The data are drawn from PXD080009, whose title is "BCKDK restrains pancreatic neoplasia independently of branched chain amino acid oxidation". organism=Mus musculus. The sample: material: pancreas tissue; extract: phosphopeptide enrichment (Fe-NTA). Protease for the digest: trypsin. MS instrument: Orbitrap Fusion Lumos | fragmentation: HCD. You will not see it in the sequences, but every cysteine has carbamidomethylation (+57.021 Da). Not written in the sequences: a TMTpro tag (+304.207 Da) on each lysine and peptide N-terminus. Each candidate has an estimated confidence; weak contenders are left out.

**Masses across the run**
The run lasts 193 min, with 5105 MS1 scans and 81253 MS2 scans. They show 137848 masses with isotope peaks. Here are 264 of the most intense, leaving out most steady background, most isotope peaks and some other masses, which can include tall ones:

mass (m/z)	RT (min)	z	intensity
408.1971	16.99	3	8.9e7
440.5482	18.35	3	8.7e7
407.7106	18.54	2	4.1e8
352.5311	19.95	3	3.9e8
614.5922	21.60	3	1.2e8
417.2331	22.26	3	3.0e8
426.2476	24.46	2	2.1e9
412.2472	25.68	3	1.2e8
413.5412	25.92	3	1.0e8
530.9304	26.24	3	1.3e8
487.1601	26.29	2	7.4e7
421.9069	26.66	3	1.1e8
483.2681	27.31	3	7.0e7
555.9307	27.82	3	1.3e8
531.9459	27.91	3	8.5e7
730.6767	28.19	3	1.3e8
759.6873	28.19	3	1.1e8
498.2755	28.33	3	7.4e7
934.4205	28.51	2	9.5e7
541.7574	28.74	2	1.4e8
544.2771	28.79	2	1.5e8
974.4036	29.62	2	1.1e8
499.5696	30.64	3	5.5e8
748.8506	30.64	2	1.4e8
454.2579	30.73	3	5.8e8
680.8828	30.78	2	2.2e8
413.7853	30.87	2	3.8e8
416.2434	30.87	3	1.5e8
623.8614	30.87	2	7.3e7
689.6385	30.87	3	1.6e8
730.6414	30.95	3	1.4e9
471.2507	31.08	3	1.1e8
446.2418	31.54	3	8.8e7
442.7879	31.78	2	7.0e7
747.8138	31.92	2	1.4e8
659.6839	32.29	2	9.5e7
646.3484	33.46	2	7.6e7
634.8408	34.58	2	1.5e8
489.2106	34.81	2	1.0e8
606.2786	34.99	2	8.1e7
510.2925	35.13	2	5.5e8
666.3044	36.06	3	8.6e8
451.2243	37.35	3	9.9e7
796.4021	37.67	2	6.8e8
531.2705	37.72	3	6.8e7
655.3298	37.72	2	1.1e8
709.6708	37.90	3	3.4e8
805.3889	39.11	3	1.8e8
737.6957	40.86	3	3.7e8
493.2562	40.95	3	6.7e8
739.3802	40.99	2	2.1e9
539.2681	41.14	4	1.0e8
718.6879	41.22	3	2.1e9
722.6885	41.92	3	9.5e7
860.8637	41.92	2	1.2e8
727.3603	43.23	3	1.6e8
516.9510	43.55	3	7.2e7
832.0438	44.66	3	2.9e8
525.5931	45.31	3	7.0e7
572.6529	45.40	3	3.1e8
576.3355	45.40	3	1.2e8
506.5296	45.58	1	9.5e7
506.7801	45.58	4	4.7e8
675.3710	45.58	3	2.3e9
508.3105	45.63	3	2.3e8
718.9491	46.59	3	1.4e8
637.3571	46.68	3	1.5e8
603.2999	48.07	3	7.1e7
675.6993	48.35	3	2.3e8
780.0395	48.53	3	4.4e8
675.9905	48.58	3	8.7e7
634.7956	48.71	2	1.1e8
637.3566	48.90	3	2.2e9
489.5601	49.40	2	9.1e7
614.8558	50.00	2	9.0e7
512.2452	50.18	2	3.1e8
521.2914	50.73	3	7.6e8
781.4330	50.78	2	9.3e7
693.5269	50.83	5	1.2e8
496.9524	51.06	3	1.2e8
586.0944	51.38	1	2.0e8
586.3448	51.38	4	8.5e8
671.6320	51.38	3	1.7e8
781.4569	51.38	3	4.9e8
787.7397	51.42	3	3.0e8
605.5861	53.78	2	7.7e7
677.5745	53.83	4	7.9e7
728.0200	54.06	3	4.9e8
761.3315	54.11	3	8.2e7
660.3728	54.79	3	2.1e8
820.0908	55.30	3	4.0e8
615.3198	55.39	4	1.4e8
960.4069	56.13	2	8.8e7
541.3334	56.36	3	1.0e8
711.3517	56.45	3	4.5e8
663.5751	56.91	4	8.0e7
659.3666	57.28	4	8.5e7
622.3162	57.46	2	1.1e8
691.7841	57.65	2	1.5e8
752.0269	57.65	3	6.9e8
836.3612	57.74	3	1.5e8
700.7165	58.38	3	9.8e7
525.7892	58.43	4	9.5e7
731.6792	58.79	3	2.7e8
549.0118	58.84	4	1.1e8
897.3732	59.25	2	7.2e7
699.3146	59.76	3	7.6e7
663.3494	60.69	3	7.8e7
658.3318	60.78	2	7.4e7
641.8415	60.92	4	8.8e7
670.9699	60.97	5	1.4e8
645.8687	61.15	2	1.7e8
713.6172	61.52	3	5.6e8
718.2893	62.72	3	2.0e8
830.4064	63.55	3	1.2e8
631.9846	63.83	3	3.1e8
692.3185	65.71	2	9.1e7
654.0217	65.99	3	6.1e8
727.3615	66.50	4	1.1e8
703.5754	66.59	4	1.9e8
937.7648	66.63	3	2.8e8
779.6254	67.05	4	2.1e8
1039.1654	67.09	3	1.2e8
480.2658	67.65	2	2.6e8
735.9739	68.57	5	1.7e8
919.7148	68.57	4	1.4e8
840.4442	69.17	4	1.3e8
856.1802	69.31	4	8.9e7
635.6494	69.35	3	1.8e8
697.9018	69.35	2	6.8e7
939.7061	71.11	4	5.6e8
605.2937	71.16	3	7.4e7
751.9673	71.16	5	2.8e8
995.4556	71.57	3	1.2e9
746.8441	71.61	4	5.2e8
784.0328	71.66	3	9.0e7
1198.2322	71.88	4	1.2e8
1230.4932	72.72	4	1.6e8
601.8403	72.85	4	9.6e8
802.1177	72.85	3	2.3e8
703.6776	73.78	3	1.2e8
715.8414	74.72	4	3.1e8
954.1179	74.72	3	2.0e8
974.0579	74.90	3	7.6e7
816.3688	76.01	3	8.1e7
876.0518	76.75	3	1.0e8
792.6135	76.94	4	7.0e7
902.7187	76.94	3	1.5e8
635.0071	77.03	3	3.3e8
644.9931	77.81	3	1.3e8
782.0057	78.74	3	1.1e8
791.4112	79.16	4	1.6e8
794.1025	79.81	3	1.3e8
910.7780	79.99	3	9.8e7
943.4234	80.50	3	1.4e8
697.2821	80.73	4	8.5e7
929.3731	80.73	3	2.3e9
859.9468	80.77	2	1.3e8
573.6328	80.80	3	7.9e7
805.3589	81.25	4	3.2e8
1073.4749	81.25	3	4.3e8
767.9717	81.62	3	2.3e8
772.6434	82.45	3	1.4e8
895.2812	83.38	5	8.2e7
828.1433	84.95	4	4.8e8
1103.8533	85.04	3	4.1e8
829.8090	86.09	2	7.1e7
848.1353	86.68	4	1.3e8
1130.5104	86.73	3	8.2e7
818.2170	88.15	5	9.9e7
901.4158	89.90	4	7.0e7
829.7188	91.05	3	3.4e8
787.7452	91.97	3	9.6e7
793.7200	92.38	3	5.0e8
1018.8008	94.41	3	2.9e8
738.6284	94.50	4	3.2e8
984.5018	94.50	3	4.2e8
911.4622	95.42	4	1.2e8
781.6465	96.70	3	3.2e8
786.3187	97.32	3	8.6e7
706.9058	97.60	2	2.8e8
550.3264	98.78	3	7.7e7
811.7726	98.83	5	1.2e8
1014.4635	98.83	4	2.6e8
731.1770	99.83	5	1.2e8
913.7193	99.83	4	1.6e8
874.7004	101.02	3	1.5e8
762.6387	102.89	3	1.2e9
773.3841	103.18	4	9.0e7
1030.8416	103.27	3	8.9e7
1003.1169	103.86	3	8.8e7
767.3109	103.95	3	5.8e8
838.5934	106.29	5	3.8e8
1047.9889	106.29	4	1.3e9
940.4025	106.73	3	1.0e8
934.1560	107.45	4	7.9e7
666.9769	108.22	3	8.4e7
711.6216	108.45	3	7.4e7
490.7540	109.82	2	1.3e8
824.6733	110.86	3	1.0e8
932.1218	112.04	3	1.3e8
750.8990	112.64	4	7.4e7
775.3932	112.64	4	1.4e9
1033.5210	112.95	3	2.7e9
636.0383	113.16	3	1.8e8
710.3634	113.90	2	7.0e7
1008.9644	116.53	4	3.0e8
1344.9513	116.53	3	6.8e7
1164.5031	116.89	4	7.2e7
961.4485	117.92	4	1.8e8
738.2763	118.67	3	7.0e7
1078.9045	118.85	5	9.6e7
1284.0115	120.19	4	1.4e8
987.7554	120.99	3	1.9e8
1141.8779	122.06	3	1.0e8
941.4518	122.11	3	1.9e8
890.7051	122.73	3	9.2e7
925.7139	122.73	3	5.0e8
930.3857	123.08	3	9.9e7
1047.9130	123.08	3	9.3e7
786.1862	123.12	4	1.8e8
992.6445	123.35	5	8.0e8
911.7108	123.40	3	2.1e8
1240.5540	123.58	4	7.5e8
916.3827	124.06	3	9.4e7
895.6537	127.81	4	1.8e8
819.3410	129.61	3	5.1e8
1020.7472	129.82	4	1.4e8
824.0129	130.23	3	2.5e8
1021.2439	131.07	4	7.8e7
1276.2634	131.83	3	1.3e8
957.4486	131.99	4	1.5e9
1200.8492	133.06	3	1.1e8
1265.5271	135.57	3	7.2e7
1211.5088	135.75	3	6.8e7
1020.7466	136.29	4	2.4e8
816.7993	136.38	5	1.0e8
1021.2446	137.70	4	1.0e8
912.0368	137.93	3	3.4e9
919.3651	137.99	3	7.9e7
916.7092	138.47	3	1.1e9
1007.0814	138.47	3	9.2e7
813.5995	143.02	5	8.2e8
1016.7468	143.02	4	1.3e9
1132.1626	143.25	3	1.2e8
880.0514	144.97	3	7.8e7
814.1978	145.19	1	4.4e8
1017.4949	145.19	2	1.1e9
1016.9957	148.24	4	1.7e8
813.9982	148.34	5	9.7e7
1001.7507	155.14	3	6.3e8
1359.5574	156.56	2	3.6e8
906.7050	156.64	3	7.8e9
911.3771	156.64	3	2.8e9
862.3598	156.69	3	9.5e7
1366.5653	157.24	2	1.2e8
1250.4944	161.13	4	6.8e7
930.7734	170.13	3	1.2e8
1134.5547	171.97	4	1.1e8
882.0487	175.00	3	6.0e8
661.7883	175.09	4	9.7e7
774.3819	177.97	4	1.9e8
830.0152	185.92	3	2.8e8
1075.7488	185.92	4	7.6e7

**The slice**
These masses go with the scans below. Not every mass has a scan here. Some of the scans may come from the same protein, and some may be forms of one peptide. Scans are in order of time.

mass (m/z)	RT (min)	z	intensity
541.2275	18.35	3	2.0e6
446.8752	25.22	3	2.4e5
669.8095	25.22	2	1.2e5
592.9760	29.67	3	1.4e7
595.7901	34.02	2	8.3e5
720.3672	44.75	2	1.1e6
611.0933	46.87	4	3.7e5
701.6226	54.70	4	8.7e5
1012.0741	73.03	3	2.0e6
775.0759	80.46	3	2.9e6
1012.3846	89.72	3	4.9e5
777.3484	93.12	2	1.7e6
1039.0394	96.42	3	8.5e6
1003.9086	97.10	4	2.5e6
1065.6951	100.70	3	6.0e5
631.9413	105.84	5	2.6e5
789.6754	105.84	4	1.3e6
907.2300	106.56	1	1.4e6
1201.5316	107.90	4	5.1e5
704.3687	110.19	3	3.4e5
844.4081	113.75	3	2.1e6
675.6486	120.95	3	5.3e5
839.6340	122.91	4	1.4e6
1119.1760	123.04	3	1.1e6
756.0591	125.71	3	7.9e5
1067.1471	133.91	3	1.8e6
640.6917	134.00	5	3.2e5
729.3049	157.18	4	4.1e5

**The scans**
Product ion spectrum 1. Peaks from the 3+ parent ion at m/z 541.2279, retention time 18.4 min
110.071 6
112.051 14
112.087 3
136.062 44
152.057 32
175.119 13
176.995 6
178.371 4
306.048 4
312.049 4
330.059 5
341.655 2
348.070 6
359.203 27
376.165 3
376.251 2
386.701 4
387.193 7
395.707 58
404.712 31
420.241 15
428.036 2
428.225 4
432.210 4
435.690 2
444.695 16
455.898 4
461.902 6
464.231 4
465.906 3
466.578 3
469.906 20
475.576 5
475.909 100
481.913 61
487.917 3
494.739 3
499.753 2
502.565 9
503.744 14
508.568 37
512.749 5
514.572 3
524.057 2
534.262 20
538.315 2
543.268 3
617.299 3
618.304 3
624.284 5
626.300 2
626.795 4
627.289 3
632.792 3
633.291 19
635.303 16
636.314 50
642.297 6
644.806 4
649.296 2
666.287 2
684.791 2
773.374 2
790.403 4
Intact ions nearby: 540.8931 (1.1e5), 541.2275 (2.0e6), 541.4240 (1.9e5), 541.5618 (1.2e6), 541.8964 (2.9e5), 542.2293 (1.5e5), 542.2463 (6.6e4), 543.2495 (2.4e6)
Identified fragments: 636.314 b3, 508.568 p-H3PO4 3+, 359.203 y3, 444.695 y7-H3PO4 2+, 420.241 b1, 175.119 y1, 387.193 b4 2+, 110.071 imm(H), 428.225 y4-H3PO4, 376.165 y6-H3PO4 2+, 618.304 b3-H2O, 112.087 imm(R-NH3), 499.753 b6-H3PO4 2+, 341.655 y5 2+, 773.374 b4
Peptide call: DTDHS(ph)RS(ph)PSR
Match probability: 0.95
Other contenders: DTDHS(ph)RSPS(ph)R [0.05]
The peaks do not settle the modification site.
Source protein: Serine/arginine-rich splicing factor 4 (Srsf4, Q8VE97)

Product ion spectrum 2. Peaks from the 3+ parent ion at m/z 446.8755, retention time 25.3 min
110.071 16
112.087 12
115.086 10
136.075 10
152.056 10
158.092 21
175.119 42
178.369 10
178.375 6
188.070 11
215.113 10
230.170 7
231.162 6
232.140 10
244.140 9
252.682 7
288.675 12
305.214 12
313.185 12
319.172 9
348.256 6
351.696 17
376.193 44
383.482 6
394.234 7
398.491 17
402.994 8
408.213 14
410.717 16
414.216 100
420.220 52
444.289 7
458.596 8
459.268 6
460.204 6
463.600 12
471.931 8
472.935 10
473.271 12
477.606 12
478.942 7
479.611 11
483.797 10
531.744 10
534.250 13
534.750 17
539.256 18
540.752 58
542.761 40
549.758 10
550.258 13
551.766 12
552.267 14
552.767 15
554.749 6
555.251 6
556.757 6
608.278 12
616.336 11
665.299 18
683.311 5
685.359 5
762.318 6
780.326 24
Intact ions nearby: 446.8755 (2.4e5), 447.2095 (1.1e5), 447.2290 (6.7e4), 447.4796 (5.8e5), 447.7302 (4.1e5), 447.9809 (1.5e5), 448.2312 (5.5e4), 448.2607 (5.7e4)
Identified fragments: 414.216 p-H3PO4 3+, 376.193 y4, 175.119 y1, 780.326 y8-H3PO4, 158.092 y1-NH3, 539.256 y5, 665.299 y7-H3PO4, 351.696 b4-H3PO4 2+, 608.278 y6-H3PO4, 112.087 imm(R-NH3), 288.675 b2 2+, 305.214 whole tag, 616.336 b3-NH3, 136.075 imm(Y), 232.140 y2, 215.113 y2-NH3, 319.172 y3, 231.162 b1 2+
Peptide call: RDGS(ph)YGSGR
Match probability: 0.99
Source protein: Serine/arginine-rich splicing factor 4 (Srsf4, Q8VE97)

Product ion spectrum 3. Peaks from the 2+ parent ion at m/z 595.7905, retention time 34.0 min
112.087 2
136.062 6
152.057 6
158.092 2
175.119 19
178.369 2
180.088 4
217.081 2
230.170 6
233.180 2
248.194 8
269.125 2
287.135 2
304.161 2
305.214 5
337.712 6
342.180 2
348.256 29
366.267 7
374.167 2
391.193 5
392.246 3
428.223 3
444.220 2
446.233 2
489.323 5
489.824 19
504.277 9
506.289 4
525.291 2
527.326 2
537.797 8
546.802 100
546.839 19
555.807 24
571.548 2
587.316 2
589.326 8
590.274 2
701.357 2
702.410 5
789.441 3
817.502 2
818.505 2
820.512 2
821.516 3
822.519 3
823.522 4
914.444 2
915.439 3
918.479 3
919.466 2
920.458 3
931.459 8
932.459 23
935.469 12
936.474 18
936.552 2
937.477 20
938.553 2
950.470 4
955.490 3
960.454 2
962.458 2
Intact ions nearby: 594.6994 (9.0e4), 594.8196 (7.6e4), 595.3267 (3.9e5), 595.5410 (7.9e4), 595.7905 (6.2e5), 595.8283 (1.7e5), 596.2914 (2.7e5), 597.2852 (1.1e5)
Identified fragments: 546.802 p-H3PO4 2+, 175.119 y1, 504.277 y4, 589.326 b3-H3PO4, 702.410 b4-H3PO4, 305.214 whole tag, 391.193 y3, 506.289 b2, 789.441 b5-H3PO4, 918.479 b6-H3PO4, 392.246 b1, 158.092 y1-NH3, 587.316 y5-H3PO4, 304.161 y2, 112.087 imm(R-NH3), 374.167 y3-NH3, 701.357 y6-H3PO4, 287.135 y2-NH3
Peptide call: SNT(ph)LSER
Match probability: 0.95
Other contenders: SNT(ph)ISER [0.05]
Leucine and isoleucine cannot be told apart here.
Source protein: Synergin gamma (Synrg, Q5SV85) (or a close relative)

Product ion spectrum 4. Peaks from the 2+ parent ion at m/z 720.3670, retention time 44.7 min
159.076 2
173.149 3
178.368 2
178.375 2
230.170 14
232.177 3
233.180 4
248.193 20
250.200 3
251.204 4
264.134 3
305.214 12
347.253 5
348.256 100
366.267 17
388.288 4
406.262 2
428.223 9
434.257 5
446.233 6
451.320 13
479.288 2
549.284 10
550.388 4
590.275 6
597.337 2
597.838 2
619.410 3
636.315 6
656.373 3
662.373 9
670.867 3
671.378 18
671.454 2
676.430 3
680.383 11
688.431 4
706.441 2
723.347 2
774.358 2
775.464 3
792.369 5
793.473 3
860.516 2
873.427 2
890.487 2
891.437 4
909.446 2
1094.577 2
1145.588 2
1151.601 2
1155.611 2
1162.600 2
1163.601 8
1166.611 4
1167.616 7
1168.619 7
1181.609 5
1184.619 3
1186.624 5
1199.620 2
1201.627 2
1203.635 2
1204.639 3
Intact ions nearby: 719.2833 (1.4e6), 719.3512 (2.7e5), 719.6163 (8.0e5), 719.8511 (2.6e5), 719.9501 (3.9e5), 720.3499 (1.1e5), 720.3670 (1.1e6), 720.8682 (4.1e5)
Identified fragments: 671.378 p-H3PO4 2+, 451.320 y1, 305.214 whole tag, 549.284 b2, 636.315 b3, 446.233 y5 2+, 434.257 b1, 792.369 b5-H3PO4, 550.388 y2, 619.410 y3-H3PO4, 793.473 y5-H3PO4, 723.347 b4, 706.441 y4-H3PO4, 406.262 a1
Peptide call: EDSSS(ph)VK
Match probability: 0.98
Source protein: Synergin gamma (Synrg, Q5SV85)

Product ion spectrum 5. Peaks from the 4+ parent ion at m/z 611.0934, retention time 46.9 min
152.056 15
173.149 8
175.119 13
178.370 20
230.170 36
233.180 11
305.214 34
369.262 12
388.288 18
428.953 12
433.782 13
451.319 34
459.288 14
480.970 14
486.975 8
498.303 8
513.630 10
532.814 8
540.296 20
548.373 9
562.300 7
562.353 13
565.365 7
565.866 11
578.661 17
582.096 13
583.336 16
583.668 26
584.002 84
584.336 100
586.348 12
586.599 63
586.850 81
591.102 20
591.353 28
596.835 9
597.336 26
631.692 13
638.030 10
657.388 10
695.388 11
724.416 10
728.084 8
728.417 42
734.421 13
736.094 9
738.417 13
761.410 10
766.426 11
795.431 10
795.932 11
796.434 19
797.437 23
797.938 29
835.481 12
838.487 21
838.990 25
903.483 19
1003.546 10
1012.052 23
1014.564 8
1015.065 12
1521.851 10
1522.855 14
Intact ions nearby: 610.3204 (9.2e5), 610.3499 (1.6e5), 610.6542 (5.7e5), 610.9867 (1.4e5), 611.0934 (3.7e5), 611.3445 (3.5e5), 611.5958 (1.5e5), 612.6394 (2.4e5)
Identified fragments: 586.850 p-H3PO4 4+ M+1, 586.599 p-H3PO4 4+, 451.319 y1, 305.214 whole tag, 903.483 y5, 1522.855 b5-NH3 M+1, 695.388 y3, 766.426 y4, 657.388 y9 3+, 513.630 b5 3+, 1521.851 b5-NH3
Peptide call: S(ph)KSKDHAEDK
Match probability: 0.30
Other contenders: SKS(ph)KDHAEDK [0.30]
The peaks do not settle the modification site.
Source protein: Serine/arginine-rich splicing factor 4 (Srsf4, Q8VE97), if the peptide is right

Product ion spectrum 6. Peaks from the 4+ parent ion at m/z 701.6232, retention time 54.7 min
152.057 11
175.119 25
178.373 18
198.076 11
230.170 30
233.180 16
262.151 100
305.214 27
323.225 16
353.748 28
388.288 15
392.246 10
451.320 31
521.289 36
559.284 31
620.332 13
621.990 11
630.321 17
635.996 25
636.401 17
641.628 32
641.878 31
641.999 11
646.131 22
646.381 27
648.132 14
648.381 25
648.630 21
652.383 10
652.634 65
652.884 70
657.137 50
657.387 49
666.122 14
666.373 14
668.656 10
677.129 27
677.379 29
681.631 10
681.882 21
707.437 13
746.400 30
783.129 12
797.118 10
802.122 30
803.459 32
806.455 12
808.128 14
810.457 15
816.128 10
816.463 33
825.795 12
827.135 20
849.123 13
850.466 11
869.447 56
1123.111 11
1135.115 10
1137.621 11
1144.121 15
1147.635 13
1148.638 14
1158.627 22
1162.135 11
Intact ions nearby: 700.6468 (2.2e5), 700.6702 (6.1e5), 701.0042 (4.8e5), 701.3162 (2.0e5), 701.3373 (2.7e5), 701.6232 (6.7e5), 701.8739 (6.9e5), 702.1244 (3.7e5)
Identified fragments: 262.151 y2, 869.447 y8, 559.284 y5, 677.379 p-H3PO4 4+ M+1, 677.129 p-H3PO4 4+, 305.214 whole tag, 175.119 y1, 392.246 b1
Peptide call: SRS(ph)TSKS(ph)KPNVPAESR
Match probability: 0.20
Other contenders: SRSTS(ph)KS(ph)KPNVPAESR [0.20]; SRS(ph)TS(ph)KSKPNVPAESR [0.20]; SRS(ph)T(ph)SKSKPNVPAESR [0.10]
The peaks do not settle the modification site.
Source protein: Serine/arginine-rich splicing factor 4 (Srsf4, Q8VE97), if the peptide is right

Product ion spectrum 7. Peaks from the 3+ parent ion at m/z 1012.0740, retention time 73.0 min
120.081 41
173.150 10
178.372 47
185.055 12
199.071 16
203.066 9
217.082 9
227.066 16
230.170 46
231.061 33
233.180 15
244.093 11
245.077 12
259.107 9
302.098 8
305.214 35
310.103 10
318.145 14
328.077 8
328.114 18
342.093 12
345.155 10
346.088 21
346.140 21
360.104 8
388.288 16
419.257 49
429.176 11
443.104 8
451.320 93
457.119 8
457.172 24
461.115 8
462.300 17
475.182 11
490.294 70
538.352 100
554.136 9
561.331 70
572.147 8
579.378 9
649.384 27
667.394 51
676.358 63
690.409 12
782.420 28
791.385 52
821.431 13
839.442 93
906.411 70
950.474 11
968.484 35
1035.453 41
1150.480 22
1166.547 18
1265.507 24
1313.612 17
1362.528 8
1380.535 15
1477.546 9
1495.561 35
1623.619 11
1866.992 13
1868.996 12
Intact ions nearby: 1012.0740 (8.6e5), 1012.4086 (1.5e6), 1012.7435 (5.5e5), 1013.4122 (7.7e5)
Identified fragments: 538.352 y2, 451.320 y1, 839.442 y5, 561.331 b3, 906.411 b6, 490.294 b2, 676.358 b4, 791.385 b5, 667.394 y3, 419.257 b1, 120.081 imm(F), 1035.453 b7, 305.214 whole tag, 968.484 y6, 1495.561 b11, 231.061 internal DD, 782.420 y4, 649.384 y3-H2O, 1265.507 b9, 1150.480 b8, 346.088 internal DDD, 1166.547 y8-H3PO4, 1313.612 y9-H3PO4, 462.300 a2, 199.071 internal ES-H2O, 227.066 internal DE-H2O, 1380.535 b10, 821.431 y5-H2O, 245.077 internal DE, 342.093 internal DDE-H2O, 950.474 y6-H2O, 244.093 internal DQ, 1623.619 b12, 203.066 internal DD-CO, 217.082 internal ES, 1477.546 b11-H2O, 1362.528 b10-H2O, 302.098 internal ADD, 360.104 internal DDE, 461.115 internal DDDD
Peptide call: NAADDDEDDDDQFS(ph)EEGDESK
Match probability: 0.99
Source protein: Zinc finger CCCH domain-containing protein 11A (Zc3h11a, Q6NZF1)

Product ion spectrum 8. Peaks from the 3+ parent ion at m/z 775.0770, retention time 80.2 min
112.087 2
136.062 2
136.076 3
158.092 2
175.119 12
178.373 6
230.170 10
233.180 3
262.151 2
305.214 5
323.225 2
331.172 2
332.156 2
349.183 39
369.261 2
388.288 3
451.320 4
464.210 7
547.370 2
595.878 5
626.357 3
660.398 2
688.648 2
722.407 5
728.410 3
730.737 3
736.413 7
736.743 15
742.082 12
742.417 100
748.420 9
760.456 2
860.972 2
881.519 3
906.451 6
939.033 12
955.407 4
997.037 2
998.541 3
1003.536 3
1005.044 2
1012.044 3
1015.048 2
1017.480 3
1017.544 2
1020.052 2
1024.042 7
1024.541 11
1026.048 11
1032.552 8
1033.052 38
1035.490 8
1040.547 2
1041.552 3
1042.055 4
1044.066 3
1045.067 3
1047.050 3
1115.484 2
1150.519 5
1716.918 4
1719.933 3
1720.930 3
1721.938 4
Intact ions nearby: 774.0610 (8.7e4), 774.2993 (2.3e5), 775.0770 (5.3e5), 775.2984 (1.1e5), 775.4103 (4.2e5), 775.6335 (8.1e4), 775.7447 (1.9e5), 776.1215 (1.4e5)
Identified fragments: 742.417 p-H3PO4 3+, 349.183 y3, 939.033 b11-H3PO4 2+, 175.119 y1, 1035.490 y9, 464.210 y4, 906.451 y8, 595.878 b5-H3PO4 2+, 305.214 whole tag, 1150.519 y10, 1017.480 y9-H2O, 881.519 b10-H3PO4 2+, 331.172 y3-H2O, 112.087 imm(R-NH3), 262.151 y2, 369.261 b1 2+, 660.398 b6-H3PO4 2+, 332.156 y3-NH3, 760.456 b8-H3PO4 2+, 158.092 y1-NH3
Peptide call: KIS(ph)RDELSLEDSSR
Match probability: 0.99
Source protein: Stromal interaction molecule 2 (Stim2, P83093)

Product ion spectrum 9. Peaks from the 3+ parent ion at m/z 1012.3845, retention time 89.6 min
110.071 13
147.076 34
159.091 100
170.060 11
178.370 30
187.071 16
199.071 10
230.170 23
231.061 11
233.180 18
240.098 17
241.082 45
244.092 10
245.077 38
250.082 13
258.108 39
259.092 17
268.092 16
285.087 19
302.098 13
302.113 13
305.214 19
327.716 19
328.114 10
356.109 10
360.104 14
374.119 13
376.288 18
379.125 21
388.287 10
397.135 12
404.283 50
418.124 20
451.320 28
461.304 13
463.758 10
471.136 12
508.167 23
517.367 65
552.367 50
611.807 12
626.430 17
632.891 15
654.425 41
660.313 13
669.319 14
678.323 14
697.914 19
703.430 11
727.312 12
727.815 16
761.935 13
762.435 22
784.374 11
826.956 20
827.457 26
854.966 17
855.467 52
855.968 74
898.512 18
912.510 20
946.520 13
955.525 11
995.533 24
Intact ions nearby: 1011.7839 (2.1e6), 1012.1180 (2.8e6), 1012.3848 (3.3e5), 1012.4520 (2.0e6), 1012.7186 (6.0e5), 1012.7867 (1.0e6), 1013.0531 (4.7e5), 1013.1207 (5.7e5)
Identified fragments: 159.091 imm(W), 517.367 b2, 404.283 b1, 654.425 b3, 327.716 b3 2+, 305.214 whole tag, 376.288 a1, 626.430 a3, 727.815 b10 2+ M+1, 360.104 internal EDD, 678.323 b10-H3PO4 2+, 302.098 internal DEG, 110.071 imm(H), 374.119 internal EDE, 727.312 b10 2+, 231.061 y2-H2O, 356.109 internal EDE-H2O
Peptide call: VIHSS(ph)DEGEDQTGEDEEDDEWDD
Match probability: 0.40
Other contenders: VIHS(ph)SDEGEDQTGEDEEDDEWDD [0.15]
The peaks do not settle the modification site.
Source protein: Actin nucleation-promoting factor WAS (Was, P70315), if the peptide is right

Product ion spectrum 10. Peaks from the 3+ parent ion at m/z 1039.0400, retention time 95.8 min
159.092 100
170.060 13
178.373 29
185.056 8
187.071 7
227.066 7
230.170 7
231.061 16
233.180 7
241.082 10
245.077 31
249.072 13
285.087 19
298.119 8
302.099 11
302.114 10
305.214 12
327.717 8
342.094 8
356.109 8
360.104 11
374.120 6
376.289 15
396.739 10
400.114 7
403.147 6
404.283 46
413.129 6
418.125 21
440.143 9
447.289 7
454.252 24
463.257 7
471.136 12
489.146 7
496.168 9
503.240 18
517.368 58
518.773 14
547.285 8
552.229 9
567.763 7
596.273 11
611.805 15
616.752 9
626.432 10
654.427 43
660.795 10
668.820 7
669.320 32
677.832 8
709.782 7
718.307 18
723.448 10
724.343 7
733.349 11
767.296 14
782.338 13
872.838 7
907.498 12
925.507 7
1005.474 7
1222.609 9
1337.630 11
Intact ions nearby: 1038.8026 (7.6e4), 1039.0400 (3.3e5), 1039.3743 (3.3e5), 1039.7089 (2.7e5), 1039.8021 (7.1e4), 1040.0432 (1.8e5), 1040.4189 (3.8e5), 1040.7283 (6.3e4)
Identified fragments: 159.092 imm(W), 517.368 b2, 404.283 b1, 654.427 b3, 245.077 internal DE, 503.240 b6-H3PO4 2+, 718.307 b10-H3PO4 2+, 231.061 y2-H2O, 376.289 a1, 767.296 b10 2+, 249.072 y2, 782.338 b11-H3PO4 2+, 305.214 whole tag, 596.273 b8-H3PO4 2+, 360.104 internal EDD, 302.099 internal DEG, 302.114 internal WD, 723.448 b4-H3PO4, 660.795 b9-H3PO4 2+, 626.432 a3, 552.229 b6 2+, 616.752 b7 2+, 327.717 b3 2+, 342.094 internal EDD-H2O, 356.109 internal EDE-H2O, 187.071 internal EG, 227.066 internal DE-H2O, 709.782 b9 2+, 567.763 b7-H3PO4 2+, 1005.474 b6-H3PO4, 489.146 internal DEED, 872.838 b12-H2O 2+, 403.147 internal TGED, 374.120 internal EDE
Peptide call: VIHS(ph)S(ph)DEGEDQTGEDEEDDEWDD
Match probability: 0.99
Source protein: Actin nucleation-promoting factor WAS (Was, P70315)

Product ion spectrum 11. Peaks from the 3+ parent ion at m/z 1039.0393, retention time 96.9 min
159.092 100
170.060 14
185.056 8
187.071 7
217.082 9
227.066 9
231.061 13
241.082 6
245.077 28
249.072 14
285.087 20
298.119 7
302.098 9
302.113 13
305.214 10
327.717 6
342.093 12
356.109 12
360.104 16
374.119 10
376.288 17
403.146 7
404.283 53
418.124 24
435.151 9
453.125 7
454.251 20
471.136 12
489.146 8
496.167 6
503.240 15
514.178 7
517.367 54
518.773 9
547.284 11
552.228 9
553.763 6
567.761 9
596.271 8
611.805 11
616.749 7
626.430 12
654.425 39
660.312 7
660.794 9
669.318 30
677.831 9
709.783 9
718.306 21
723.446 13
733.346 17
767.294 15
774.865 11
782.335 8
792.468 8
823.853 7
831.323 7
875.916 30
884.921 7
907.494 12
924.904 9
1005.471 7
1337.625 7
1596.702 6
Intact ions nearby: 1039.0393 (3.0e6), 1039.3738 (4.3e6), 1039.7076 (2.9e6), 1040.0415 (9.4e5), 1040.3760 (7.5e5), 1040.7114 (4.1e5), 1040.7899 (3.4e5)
The same precursor as scan 10. The peaks in common include scan 10's b2, b3, b3 2+, b6 2+, b7 2+, b9 2+, b10 2+ and y2.
Identified fragments: 159.092 imm(W), 517.367 b2, 404.283 b1, 654.425 b3, 245.077 internal DE, 718.306 b10-H3PO4 2+, 376.288 a1, 360.104 internal EDD, 767.294 b10 2+, 503.240 b6-H3PO4 2+, 249.072 y2, 723.446 b4-H3PO4, 302.113 internal WD, 231.061 y2-H2O, 356.109 internal EDE-H2O, 342.093 internal EDD-H2O, 626.430 a3, 374.119 internal EDE, 305.214 whole tag, 435.151 y3, 660.794 b9-H3PO4 2+, 552.228 b6 2+, 227.066 internal DE-H2O, 567.761 b7-H3PO4 2+, 302.098 internal DEG, 217.082 internal DE-CO, 709.783 b9 2+, 782.335 b11-H3PO4 2+, 489.146 internal DEED, 596.271 b8-H3PO4 2+, 831.323 b11 2+, 187.071 internal EG, 616.749 b7 2+, 1005.471 b6-H3PO4, 403.146 internal TGED, 327.717 b3 2+
Peptide call: VIHS(ph)S(ph)DEGEDQTGEDEEDDEWDD
Match probability: 0.99
Source protein: Actin nucleation-promoting factor WAS (Was, P70315)

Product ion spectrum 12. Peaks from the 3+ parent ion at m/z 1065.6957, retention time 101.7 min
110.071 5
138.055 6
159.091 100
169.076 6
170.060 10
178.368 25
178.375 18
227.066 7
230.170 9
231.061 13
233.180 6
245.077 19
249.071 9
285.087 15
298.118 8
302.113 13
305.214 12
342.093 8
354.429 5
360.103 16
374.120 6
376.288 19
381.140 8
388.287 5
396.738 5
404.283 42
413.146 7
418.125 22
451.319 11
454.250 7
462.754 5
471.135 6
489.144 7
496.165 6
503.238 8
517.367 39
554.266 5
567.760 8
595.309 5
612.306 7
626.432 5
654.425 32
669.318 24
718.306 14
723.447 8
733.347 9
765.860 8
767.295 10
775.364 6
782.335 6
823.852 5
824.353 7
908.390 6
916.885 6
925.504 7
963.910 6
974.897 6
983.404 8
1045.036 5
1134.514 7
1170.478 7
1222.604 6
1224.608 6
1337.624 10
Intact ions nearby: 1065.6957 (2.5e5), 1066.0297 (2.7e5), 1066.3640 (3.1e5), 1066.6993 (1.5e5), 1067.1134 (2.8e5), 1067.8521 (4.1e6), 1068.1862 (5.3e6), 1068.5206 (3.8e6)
Relative to scan 10, this peptide measures about 79.97 Da heavier. Shared peaks include that scan's b1, b2, b3, b10 2+ and y2.
Identified fragments: 159.091 imm(W), 404.283 b1, 517.367 b2, 654.425 b3, 245.077 internal DE, 376.288 a1, 360.103 internal EDD, 718.306 b10-H3PO4 2+, 231.061 y2-H2O, 302.113 internal WD, 305.214 whole tag, 767.295 b10 2+, 249.071 y2, 503.238 b6-H3PO4 2+, 567.760 b7-H3PO4 2+, 342.093 internal EDD-H2O, 723.447 b4-H3PO4, 1134.514 b7-H3PO4, 227.066 internal DE-H2O, 489.144 internal DEED, 782.335 b11-H3PO4 2+, 374.120 internal EDE, 626.432 a3, 110.071 imm(H)
Peptide call: VIHS(ph)S(ph)DEGEDQT(ph)GEDEEDDEWDD
Match probability: 0.85
Source protein: Actin nucleation-promoting factor WAS (Was, P70315)

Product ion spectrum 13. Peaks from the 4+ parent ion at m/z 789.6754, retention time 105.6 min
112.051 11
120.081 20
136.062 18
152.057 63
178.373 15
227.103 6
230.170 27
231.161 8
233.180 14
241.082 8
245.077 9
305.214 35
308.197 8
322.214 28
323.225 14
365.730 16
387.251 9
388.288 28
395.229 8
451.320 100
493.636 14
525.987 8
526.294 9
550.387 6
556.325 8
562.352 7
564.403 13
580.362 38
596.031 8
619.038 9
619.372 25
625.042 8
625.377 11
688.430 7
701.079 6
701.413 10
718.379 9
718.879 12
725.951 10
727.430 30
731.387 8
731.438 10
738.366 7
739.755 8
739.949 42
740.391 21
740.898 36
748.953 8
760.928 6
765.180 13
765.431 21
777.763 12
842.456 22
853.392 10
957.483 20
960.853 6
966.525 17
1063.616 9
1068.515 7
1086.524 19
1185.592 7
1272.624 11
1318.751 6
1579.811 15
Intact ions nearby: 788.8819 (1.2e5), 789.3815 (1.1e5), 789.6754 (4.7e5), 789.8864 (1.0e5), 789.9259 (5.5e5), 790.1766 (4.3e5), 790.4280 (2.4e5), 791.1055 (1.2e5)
Identified fragments: 451.320 y1, 739.949 b9-H3PO4 2+, 580.362 y2, 305.214 whole tag, 727.430 y3, 322.214 b3-H3PO4 2+, 842.456 y4, 765.431 p-H3PO4 4+ M+1, 120.081 imm(F), 957.483 y5, 1086.524 y6, 365.730 b4-H3PO4 2+, 1579.811 y11, 765.180 p-H3PO4 4+, 1272.624 y8, 526.294 b9 3+, 231.161 b1 2+, 308.197 internal PPL, 395.229 internal PPLS, 1185.592 y7, 562.352 y2-H2O, 1068.515 y6-H2O, 688.430 internal TGKP
Peptide call: RLS(ph)SASTGKPPLSVEDDFEK
Match probability: 0.85
Other contenders: RLSS(ph)ASTGKPPLSVEDDFEK [0.10]
The peaks do not settle the modification site.
Source protein: Zinc finger CCCH domain-containing protein 11A (Zc3h11a, Q6NZF1)

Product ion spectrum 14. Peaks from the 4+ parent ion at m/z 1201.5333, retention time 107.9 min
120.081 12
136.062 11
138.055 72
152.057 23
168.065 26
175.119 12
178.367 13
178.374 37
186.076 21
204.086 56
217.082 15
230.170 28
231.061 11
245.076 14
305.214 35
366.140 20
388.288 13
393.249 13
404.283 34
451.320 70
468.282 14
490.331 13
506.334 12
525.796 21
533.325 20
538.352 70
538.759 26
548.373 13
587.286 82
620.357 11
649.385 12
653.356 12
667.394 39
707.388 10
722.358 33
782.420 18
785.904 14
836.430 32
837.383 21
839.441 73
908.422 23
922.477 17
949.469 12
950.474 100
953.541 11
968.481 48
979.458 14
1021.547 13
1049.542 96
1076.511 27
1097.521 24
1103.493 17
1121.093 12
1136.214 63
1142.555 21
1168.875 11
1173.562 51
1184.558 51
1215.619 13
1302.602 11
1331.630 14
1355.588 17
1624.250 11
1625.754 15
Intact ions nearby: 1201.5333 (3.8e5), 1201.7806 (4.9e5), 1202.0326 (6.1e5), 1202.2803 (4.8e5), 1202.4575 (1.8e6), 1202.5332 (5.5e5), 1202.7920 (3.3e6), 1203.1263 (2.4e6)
Against scan 7, this peptide measures about 1768.90 Da heavier. Shared peaks include that scan's y1, y2, y3, y4, y5 and y6.
Identified fragments: 950.474 b6, 1049.542 b7, 839.441 y5, 451.320 y1, 538.352 y2, 1184.558 y8, 968.481 y6, 667.394 y3, 305.214 whole tag, 404.283 b1, 836.430 b5, 1097.521 y7, 533.325 b2, 782.420 y4, 922.477 b15-H3PO4 2+, 217.082 internal ES, 245.076 internal DE, 1331.630 y9, 1021.547 a7, 393.249 internal PPVV, 1215.619 b9-H3PO4, 649.385 y3-H2O, 120.081 imm(F), 1121.093 b19-H3PO4 2+, 506.334 internal PPVVI, 620.357 b3, 231.061 internal DD, 707.388 b4
Peptide call: VESSENVPS(ph)PTHPPVVINAADDDEDDDDQFSEEGDESK
Match probability: 0.95
Source protein: Zinc finger CCCH domain-containing protein 11A (Zc3h11a, Q6NZF1)

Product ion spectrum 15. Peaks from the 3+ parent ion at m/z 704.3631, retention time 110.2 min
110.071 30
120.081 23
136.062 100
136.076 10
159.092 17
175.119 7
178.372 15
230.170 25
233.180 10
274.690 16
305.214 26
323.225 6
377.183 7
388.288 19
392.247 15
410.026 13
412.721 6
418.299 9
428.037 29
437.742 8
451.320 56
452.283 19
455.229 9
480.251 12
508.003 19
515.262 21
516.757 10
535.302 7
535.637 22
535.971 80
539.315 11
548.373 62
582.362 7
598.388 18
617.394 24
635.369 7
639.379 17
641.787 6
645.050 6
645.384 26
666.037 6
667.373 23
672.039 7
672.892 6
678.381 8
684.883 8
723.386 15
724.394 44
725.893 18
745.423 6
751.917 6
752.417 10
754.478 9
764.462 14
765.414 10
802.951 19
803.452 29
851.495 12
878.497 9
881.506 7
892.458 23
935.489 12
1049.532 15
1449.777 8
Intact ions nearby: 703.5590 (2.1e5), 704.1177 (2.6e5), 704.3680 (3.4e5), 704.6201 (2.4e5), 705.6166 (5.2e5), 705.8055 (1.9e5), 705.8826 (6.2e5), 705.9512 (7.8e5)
Identified fragments: 548.373 y2, 451.320 y1, 724.394 b4, 305.214 whole tag, 617.394 y3-H3PO4, 120.081 imm(F), 667.373 b3, 452.283 b1, 639.379 a3, 274.690 y2 2+, 1049.532 b7, 764.462 y4-H3PO4, 935.489 b6, 851.495 y5-H3PO4, 539.315 b2
Peptide call: FSQGPNNISFS(ph)PK
Match probability: 0.98
Source protein: Protein mono-ADP-ribosyltransferase PARP4 (Parp4, E9PYK3)

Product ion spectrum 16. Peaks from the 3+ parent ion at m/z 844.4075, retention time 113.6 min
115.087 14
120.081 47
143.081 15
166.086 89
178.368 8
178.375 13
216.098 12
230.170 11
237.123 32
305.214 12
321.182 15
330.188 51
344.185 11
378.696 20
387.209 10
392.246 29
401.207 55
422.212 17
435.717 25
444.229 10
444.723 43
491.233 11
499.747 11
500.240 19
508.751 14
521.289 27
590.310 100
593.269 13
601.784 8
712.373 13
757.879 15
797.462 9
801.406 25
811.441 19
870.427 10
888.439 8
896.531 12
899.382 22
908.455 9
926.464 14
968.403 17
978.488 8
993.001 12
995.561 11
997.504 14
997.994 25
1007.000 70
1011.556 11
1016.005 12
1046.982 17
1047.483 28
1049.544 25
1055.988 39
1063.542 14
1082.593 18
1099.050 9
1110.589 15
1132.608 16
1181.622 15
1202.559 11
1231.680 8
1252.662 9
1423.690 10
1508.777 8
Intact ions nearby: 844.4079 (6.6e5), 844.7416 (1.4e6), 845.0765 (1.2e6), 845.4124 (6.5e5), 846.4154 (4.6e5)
Identified fragments: 590.310 b3-H3PO4, 166.086 y1, 1007.000 b18-H3PO4 2+, 120.081 imm(F), 1055.988 b18 2+, 237.123 y2, 392.246 b1, 1047.483 b18-NH3 2+, 521.289 b2, 801.406 b5-H3PO4, 899.382 b5, 1046.982 b18-H2O 2+, 968.403 b6-H2O, 1132.608 y12, 143.081 internal AA, 757.879 b12-H3PO4 2+, 1063.542 b19-H3PO4 2+, 115.087 internal AA-CO, 305.214 whole tag, 216.098 internal SQ, 1202.559 b9-H3PO4, 888.439 b6-H3PO4, 1231.680 y13, 978.488 b17-H3PO4 2+
Peptide call: SES(ph)PNSQADVGRPLSGSGIAAF
Match probability: 0.99
Source protein: Serine/threonine-protein kinase LATS1 (Lats1, Q8BYR2)

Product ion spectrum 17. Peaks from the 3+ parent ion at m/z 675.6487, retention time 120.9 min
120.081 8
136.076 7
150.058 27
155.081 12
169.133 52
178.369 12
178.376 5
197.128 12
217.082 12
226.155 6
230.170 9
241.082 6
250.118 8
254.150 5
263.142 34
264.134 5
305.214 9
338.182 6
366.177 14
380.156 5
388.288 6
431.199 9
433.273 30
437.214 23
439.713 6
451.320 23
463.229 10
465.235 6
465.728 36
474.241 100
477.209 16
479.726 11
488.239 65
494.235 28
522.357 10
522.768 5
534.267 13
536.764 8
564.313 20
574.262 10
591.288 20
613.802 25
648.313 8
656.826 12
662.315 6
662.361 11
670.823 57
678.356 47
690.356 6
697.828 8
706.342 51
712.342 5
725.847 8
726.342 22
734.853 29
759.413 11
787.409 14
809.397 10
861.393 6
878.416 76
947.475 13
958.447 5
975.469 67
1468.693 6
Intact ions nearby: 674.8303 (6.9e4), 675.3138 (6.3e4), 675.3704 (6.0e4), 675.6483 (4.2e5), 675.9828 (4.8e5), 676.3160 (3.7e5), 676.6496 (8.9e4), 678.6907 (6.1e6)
Identified fragments: 878.416 b5-H3PO4, 975.469 b6-H3PO4, 678.356 b3, 263.142 y2, 433.273 b1, 494.235 internal PPGNAG, 150.058 y1, 437.214 internal PPGNA, 564.313 b2, 366.177 internal PPGN, 534.267 internal PPPGNA, 809.397 b4, 463.229 internal PPPGN, 305.214 whole tag, 1468.693 b12-H3PO4, 254.150 internal GPV
Peptide call: QMNMS(ph)PPPGNAGPVIM
Match probability: 0.99
Source protein: Polyadenylate-binding protein 2 (Pabpn1, Q8CCS6)

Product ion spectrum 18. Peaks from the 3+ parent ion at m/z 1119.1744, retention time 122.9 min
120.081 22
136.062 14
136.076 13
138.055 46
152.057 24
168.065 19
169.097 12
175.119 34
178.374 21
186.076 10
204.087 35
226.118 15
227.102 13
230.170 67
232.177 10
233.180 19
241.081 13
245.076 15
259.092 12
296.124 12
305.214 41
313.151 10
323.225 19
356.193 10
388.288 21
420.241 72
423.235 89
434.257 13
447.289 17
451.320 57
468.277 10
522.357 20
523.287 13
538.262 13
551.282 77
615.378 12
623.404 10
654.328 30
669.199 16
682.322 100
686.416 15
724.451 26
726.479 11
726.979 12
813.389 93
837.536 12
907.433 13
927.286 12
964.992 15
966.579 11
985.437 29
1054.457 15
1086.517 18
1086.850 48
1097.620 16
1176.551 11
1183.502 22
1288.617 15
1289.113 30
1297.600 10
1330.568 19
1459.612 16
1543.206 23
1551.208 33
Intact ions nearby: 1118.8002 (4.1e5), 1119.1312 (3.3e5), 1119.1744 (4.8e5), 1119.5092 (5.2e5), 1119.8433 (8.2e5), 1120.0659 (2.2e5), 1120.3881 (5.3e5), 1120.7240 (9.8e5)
Identified fragments: 682.322 b3, 813.389 y6, 423.235 y3, 551.282 b2, 420.241 b1, 1086.850 p-H3PO4 3+ M+1, 305.214 whole tag, 175.119 y1, 1289.113 y19-H3PO4 2+ M+1, 654.328 a3, 985.437 y8, 1183.502 y10-H3PO4, 120.081 imm(F), 1330.568 y11-H3PO4, 1086.517 p-H3PO4 3+, 1459.612 y12-H3PO4, 1288.617 y19-H3PO4 2+, 226.118 internal PQ, 1054.457 y9-H3PO4, 907.433 b5, 523.287 a2, 538.262 y4
Peptide call: DMMPQTTEQKEFES(ph)GDFQDFTR
Match probability: 0.99
Source protein: Synergin gamma (Synrg, Q5SV85)

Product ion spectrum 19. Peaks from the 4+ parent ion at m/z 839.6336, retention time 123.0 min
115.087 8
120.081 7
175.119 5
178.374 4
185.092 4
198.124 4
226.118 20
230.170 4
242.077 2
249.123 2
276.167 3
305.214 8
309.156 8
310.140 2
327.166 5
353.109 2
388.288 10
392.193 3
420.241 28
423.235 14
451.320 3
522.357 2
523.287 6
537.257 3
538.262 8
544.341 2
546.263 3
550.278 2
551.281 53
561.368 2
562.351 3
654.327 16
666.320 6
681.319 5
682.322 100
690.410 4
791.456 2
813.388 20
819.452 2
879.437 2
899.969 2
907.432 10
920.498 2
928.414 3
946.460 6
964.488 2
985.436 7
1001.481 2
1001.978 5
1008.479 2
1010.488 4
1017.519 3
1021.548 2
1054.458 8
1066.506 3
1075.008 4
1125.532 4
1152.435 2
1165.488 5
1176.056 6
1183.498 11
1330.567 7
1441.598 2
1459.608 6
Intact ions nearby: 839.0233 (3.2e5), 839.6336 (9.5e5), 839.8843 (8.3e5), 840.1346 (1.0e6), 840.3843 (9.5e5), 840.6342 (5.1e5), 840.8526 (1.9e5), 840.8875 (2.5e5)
Same neutral mass as scan 18, at another charge and at about the same time. Shared peaks include scan 18's b2, b3, b5, y1, y3, y4, y6 and y8.
Identified fragments: 682.322 b3, 551.281 b2, 420.241 b1, 226.118 internal PQ, 813.388 y6, 654.327 a3, 423.235 y3, 1183.498 y10-H3PO4, 907.432 b5, 538.262 y4, 1054.458 y9-H3PO4, 309.156 internal PQT-H2O, 305.214 whole tag, 1330.567 y11-H3PO4, 120.081 imm(F), 985.436 y8, 946.460 y13-H3PO4 2+, 666.320 y5, 523.287 a2, 1176.056 y17-H3PO4 2+, 1459.608 y12-H3PO4, 175.119 y1, 327.166 internal PQT, 198.124 internal PQ-CO, 1075.008 y15-H3PO4 2+, 690.410 internal EQK, 1010.488 y14-H3PO4 2+, 1125.532 y16-H3PO4 2+, 562.351 internal KE, 276.167 y2, 928.414 y7, 899.969 b10 2+, 964.488 b11 2+, 544.341 internal KE-H2O, 819.452 internal EQKE, 561.368 internal QK, 791.456 internal TEQK, 879.437 a5, 1152.435 y9, 1008.479 b6, 249.123 internal FT
Peptide call: DMMPQTTEQKEFES(ph)GDFQDFTR
Match probability: 0.99
Source protein: Synergin gamma (Synrg, Q5SV85)

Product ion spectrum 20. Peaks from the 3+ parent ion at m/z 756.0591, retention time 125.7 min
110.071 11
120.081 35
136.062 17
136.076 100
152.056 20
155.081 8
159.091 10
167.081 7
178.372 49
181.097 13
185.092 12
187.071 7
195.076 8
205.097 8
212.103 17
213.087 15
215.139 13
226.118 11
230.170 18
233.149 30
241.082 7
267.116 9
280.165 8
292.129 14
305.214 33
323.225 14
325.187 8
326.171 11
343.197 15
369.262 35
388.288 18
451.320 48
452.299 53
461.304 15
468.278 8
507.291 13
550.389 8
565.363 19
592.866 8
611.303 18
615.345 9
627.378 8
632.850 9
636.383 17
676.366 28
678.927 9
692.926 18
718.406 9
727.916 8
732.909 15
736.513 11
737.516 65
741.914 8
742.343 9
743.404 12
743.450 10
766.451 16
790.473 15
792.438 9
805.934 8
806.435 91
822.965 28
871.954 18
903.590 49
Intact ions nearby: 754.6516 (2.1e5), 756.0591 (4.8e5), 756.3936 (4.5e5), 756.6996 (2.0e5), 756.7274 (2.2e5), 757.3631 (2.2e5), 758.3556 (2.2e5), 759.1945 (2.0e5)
Identified fragments: 136.076 imm(Y), 806.435 b9 2+, 737.516 b1, 452.299 b3-H3PO4 2+, 903.590 b3-H3PO4, 369.262 b1 2+, 305.214 whole tag, 233.149 y2, 822.965 b10-H3PO4 2+, 676.366 b7-H2O 2+, 611.303 internal PPSSLE, 692.926 b8-H3PO4 2+, 871.954 b10 2+, 636.383 b7-H3PO4 2+, 343.197 y3-H2O, 732.909 b8-H2O 2+, 292.129 internal YQ, 215.139 y2-H2O, 185.092 internal PS, 632.850 b6-H2O 2+, 741.914 b8 2+, 592.866 b6-H3PO4 2+, 167.081 internal PS-H2O
Peptide call: KPS(ph)PPSSLEMYQTL
Match probability: 0.95
Source protein: Stromal interaction molecule 2 (Stim2, P83093)

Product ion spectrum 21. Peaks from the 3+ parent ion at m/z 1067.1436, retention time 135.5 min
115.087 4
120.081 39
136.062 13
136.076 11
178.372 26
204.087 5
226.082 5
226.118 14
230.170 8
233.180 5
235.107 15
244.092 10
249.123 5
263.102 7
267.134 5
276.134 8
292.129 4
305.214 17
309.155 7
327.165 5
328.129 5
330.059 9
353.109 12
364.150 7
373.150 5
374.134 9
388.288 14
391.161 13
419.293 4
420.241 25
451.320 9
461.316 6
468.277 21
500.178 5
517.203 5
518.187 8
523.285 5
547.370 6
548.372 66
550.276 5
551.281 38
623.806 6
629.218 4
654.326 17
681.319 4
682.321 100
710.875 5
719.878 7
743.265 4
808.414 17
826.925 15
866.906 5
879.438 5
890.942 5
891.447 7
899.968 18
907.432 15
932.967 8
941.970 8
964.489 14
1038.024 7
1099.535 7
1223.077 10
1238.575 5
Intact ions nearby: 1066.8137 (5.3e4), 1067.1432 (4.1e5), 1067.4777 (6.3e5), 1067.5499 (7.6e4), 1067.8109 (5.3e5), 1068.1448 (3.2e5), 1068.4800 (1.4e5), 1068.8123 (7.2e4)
Against scan 18, the neutral mass is about 156.09 Da lighter. Recurring here: scan 18's b1, b2, b3 and b5.
Identified fragments: 682.321 b3, 120.081 imm(F), 551.281 b2, 420.241 b1, 899.968 b10 2+, 305.214 whole tag, 654.326 a3, 235.107 internal DF-CO, 907.432 b5, 226.118 internal PQ, 964.489 b11 2+, 391.161 internal DFQ, 244.092 internal QD, 1223.077 b16-H3PO4 2+, 276.134 internal FQ, 1038.024 b12 2+, 309.155 internal PQT-H2O, 364.150 y3-H2O, 891.447 b10-NH3 2+, 263.102 internal DF, 267.134 y2, 249.123 y2-H2O, 879.438 a5, 327.165 internal PQT, 1238.575 b8, 523.285 a2
Peptide call: DMMPQTTEQKEFES(ph)GDFQDFT
Match probability: 0.98
Source protein: Synergin gamma (Synrg, Q5SV85)

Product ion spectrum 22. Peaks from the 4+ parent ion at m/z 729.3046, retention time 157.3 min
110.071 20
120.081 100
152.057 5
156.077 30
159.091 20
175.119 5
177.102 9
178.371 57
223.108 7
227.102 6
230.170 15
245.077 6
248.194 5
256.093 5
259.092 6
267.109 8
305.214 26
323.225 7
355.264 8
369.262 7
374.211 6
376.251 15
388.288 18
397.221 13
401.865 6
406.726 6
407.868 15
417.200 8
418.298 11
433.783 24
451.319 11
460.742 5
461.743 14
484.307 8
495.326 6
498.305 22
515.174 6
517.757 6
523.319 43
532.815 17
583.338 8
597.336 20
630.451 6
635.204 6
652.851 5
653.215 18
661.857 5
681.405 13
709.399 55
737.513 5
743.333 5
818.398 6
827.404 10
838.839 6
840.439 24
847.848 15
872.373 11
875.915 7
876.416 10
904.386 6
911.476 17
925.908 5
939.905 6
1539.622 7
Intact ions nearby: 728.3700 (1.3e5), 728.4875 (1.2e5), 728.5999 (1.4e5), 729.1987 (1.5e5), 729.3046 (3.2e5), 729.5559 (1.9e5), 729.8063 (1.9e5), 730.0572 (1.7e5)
Identified fragments: 120.081 imm(F), 709.399 b3, 523.319 b2, 156.077 y1, 305.214 whole tag, 840.439 b4, 110.071 imm(H), 159.091 imm(W), 911.476 b5, 376.251 b1, 681.405 a3, 827.404 b12 2+, 267.109 y2-H2O, 245.077 internal DE, 515.174 y4, 818.398 b12-H2O 2+, 495.326 a2
Peptide call: AFWMAIGGDRDEIEGLS(ph)S(ph)DDEH
Match probability: 0.90
Source protein: Alpha- and gamma-adaptin-binding protein p34 (Aagab, Q8R2R3)

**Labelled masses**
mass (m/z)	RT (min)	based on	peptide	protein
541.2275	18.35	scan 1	DTDHS(ph)RS(ph)PSR (site uncertain)	Srsf4
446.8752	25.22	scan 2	RDGS(ph)YGSGR	Srsf4
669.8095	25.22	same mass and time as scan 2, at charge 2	RDGS(ph)YGSGR	Srsf4
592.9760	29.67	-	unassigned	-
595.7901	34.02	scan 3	SNT(ph)LSER	Synrg (or a close relative)
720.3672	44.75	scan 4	EDSSS(ph)VK	Synrg
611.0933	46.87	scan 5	S(ph)KSKDHAEDK (only a guess)	Srsf4, if the peptide is right
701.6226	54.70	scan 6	SRS(ph)TSKS(ph)KPNVPAESR (only a guess)	Srsf4, if the peptide is right
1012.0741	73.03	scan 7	NAADDDEDDDDQFS(ph)EEGDESK	Zc3h11a
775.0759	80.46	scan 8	KIS(ph)RDELSLEDSSR	Stim2
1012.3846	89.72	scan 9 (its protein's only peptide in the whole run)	VIHSS(ph)DEGEDQTGEDEEDDEWDD (only a guess)	Was, if the peptide is right (rests on one peptide)
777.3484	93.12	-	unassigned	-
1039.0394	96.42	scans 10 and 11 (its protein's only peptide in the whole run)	VIHS(ph)S(ph)DEGEDQTGEDEEDDEWDD	Was (rests on one peptide)
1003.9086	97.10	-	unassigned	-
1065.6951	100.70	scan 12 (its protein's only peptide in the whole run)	VIHS(ph)S(ph)DEGEDQT(ph)GEDEEDDEWDD	Was (rests on one peptide)
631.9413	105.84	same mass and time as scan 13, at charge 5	RLS(ph)SASTGKPPLSVEDDFEK (site uncertain)	Zc3h11a
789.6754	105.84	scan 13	RLS(ph)SASTGKPPLSVEDDFEK (site uncertain)	Zc3h11a
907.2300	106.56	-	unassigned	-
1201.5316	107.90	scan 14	VESSENVPS(ph)PTHPPVVINAADDDEDDDDQFSEEGDESK	Zc3h11a
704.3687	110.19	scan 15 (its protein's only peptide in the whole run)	FSQGPNNISFS(ph)PK	Parp4 (rests on one peptide)
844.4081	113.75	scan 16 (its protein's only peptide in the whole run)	SES(ph)PNSQADVGRPLSGSGIAAF	Lats1 (rests on one peptide)
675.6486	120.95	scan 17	QMNMS(ph)PPPGNAGPVIM	Pabpn1
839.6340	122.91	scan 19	DMMPQTTEQKEFES(ph)GDFQDFTR	Synrg
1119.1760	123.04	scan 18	DMMPQTTEQKEFES(ph)GDFQDFTR	Synrg
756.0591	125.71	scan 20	KPS(ph)PPSSLEMYQTL	Stim2
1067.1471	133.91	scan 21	DMMPQTTEQKEFES(ph)GDFQDFT	Synrg
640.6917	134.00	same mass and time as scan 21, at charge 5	DMMPQTTEQKEFES(ph)GDFQDFT	Synrg
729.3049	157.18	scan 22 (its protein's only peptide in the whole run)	AFWMAIGGDRDEIEGLS(ph)S(ph)DDEH	Aagab (rests on one peptide)

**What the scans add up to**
- Scans 1 and 2: 2 peptides of Serine/arginine-rich splicing factor 4 (Srsf4, Q8VE97). These scans cover residues 75-83 and 395-404 of its 489 residues. Scans 5 and 6 may belong here too.
- Scans 3, 4, 18, 19 and 21: 4 peptides of Synergin gamma (Synrg, Q5SV85). These scans cover residues 797-803, 961-982 and 1090-1096 of its 1306 residues. 1 of the peptides could also come from a close relative.
- Scans 7, 13 and 14: 3 peptides of Zinc finger CCCH domain-containing protein 11A (Zc3h11a, Q6NZF1). These scans cover residues 141-178 and 738-757 of its 792 residues.
- Scans 8 and 20: 2 peptides of Stromal interaction molecule 2 (Stim2, P83093). These scans cover residues 607-620 and 624-637 of its 746 residues.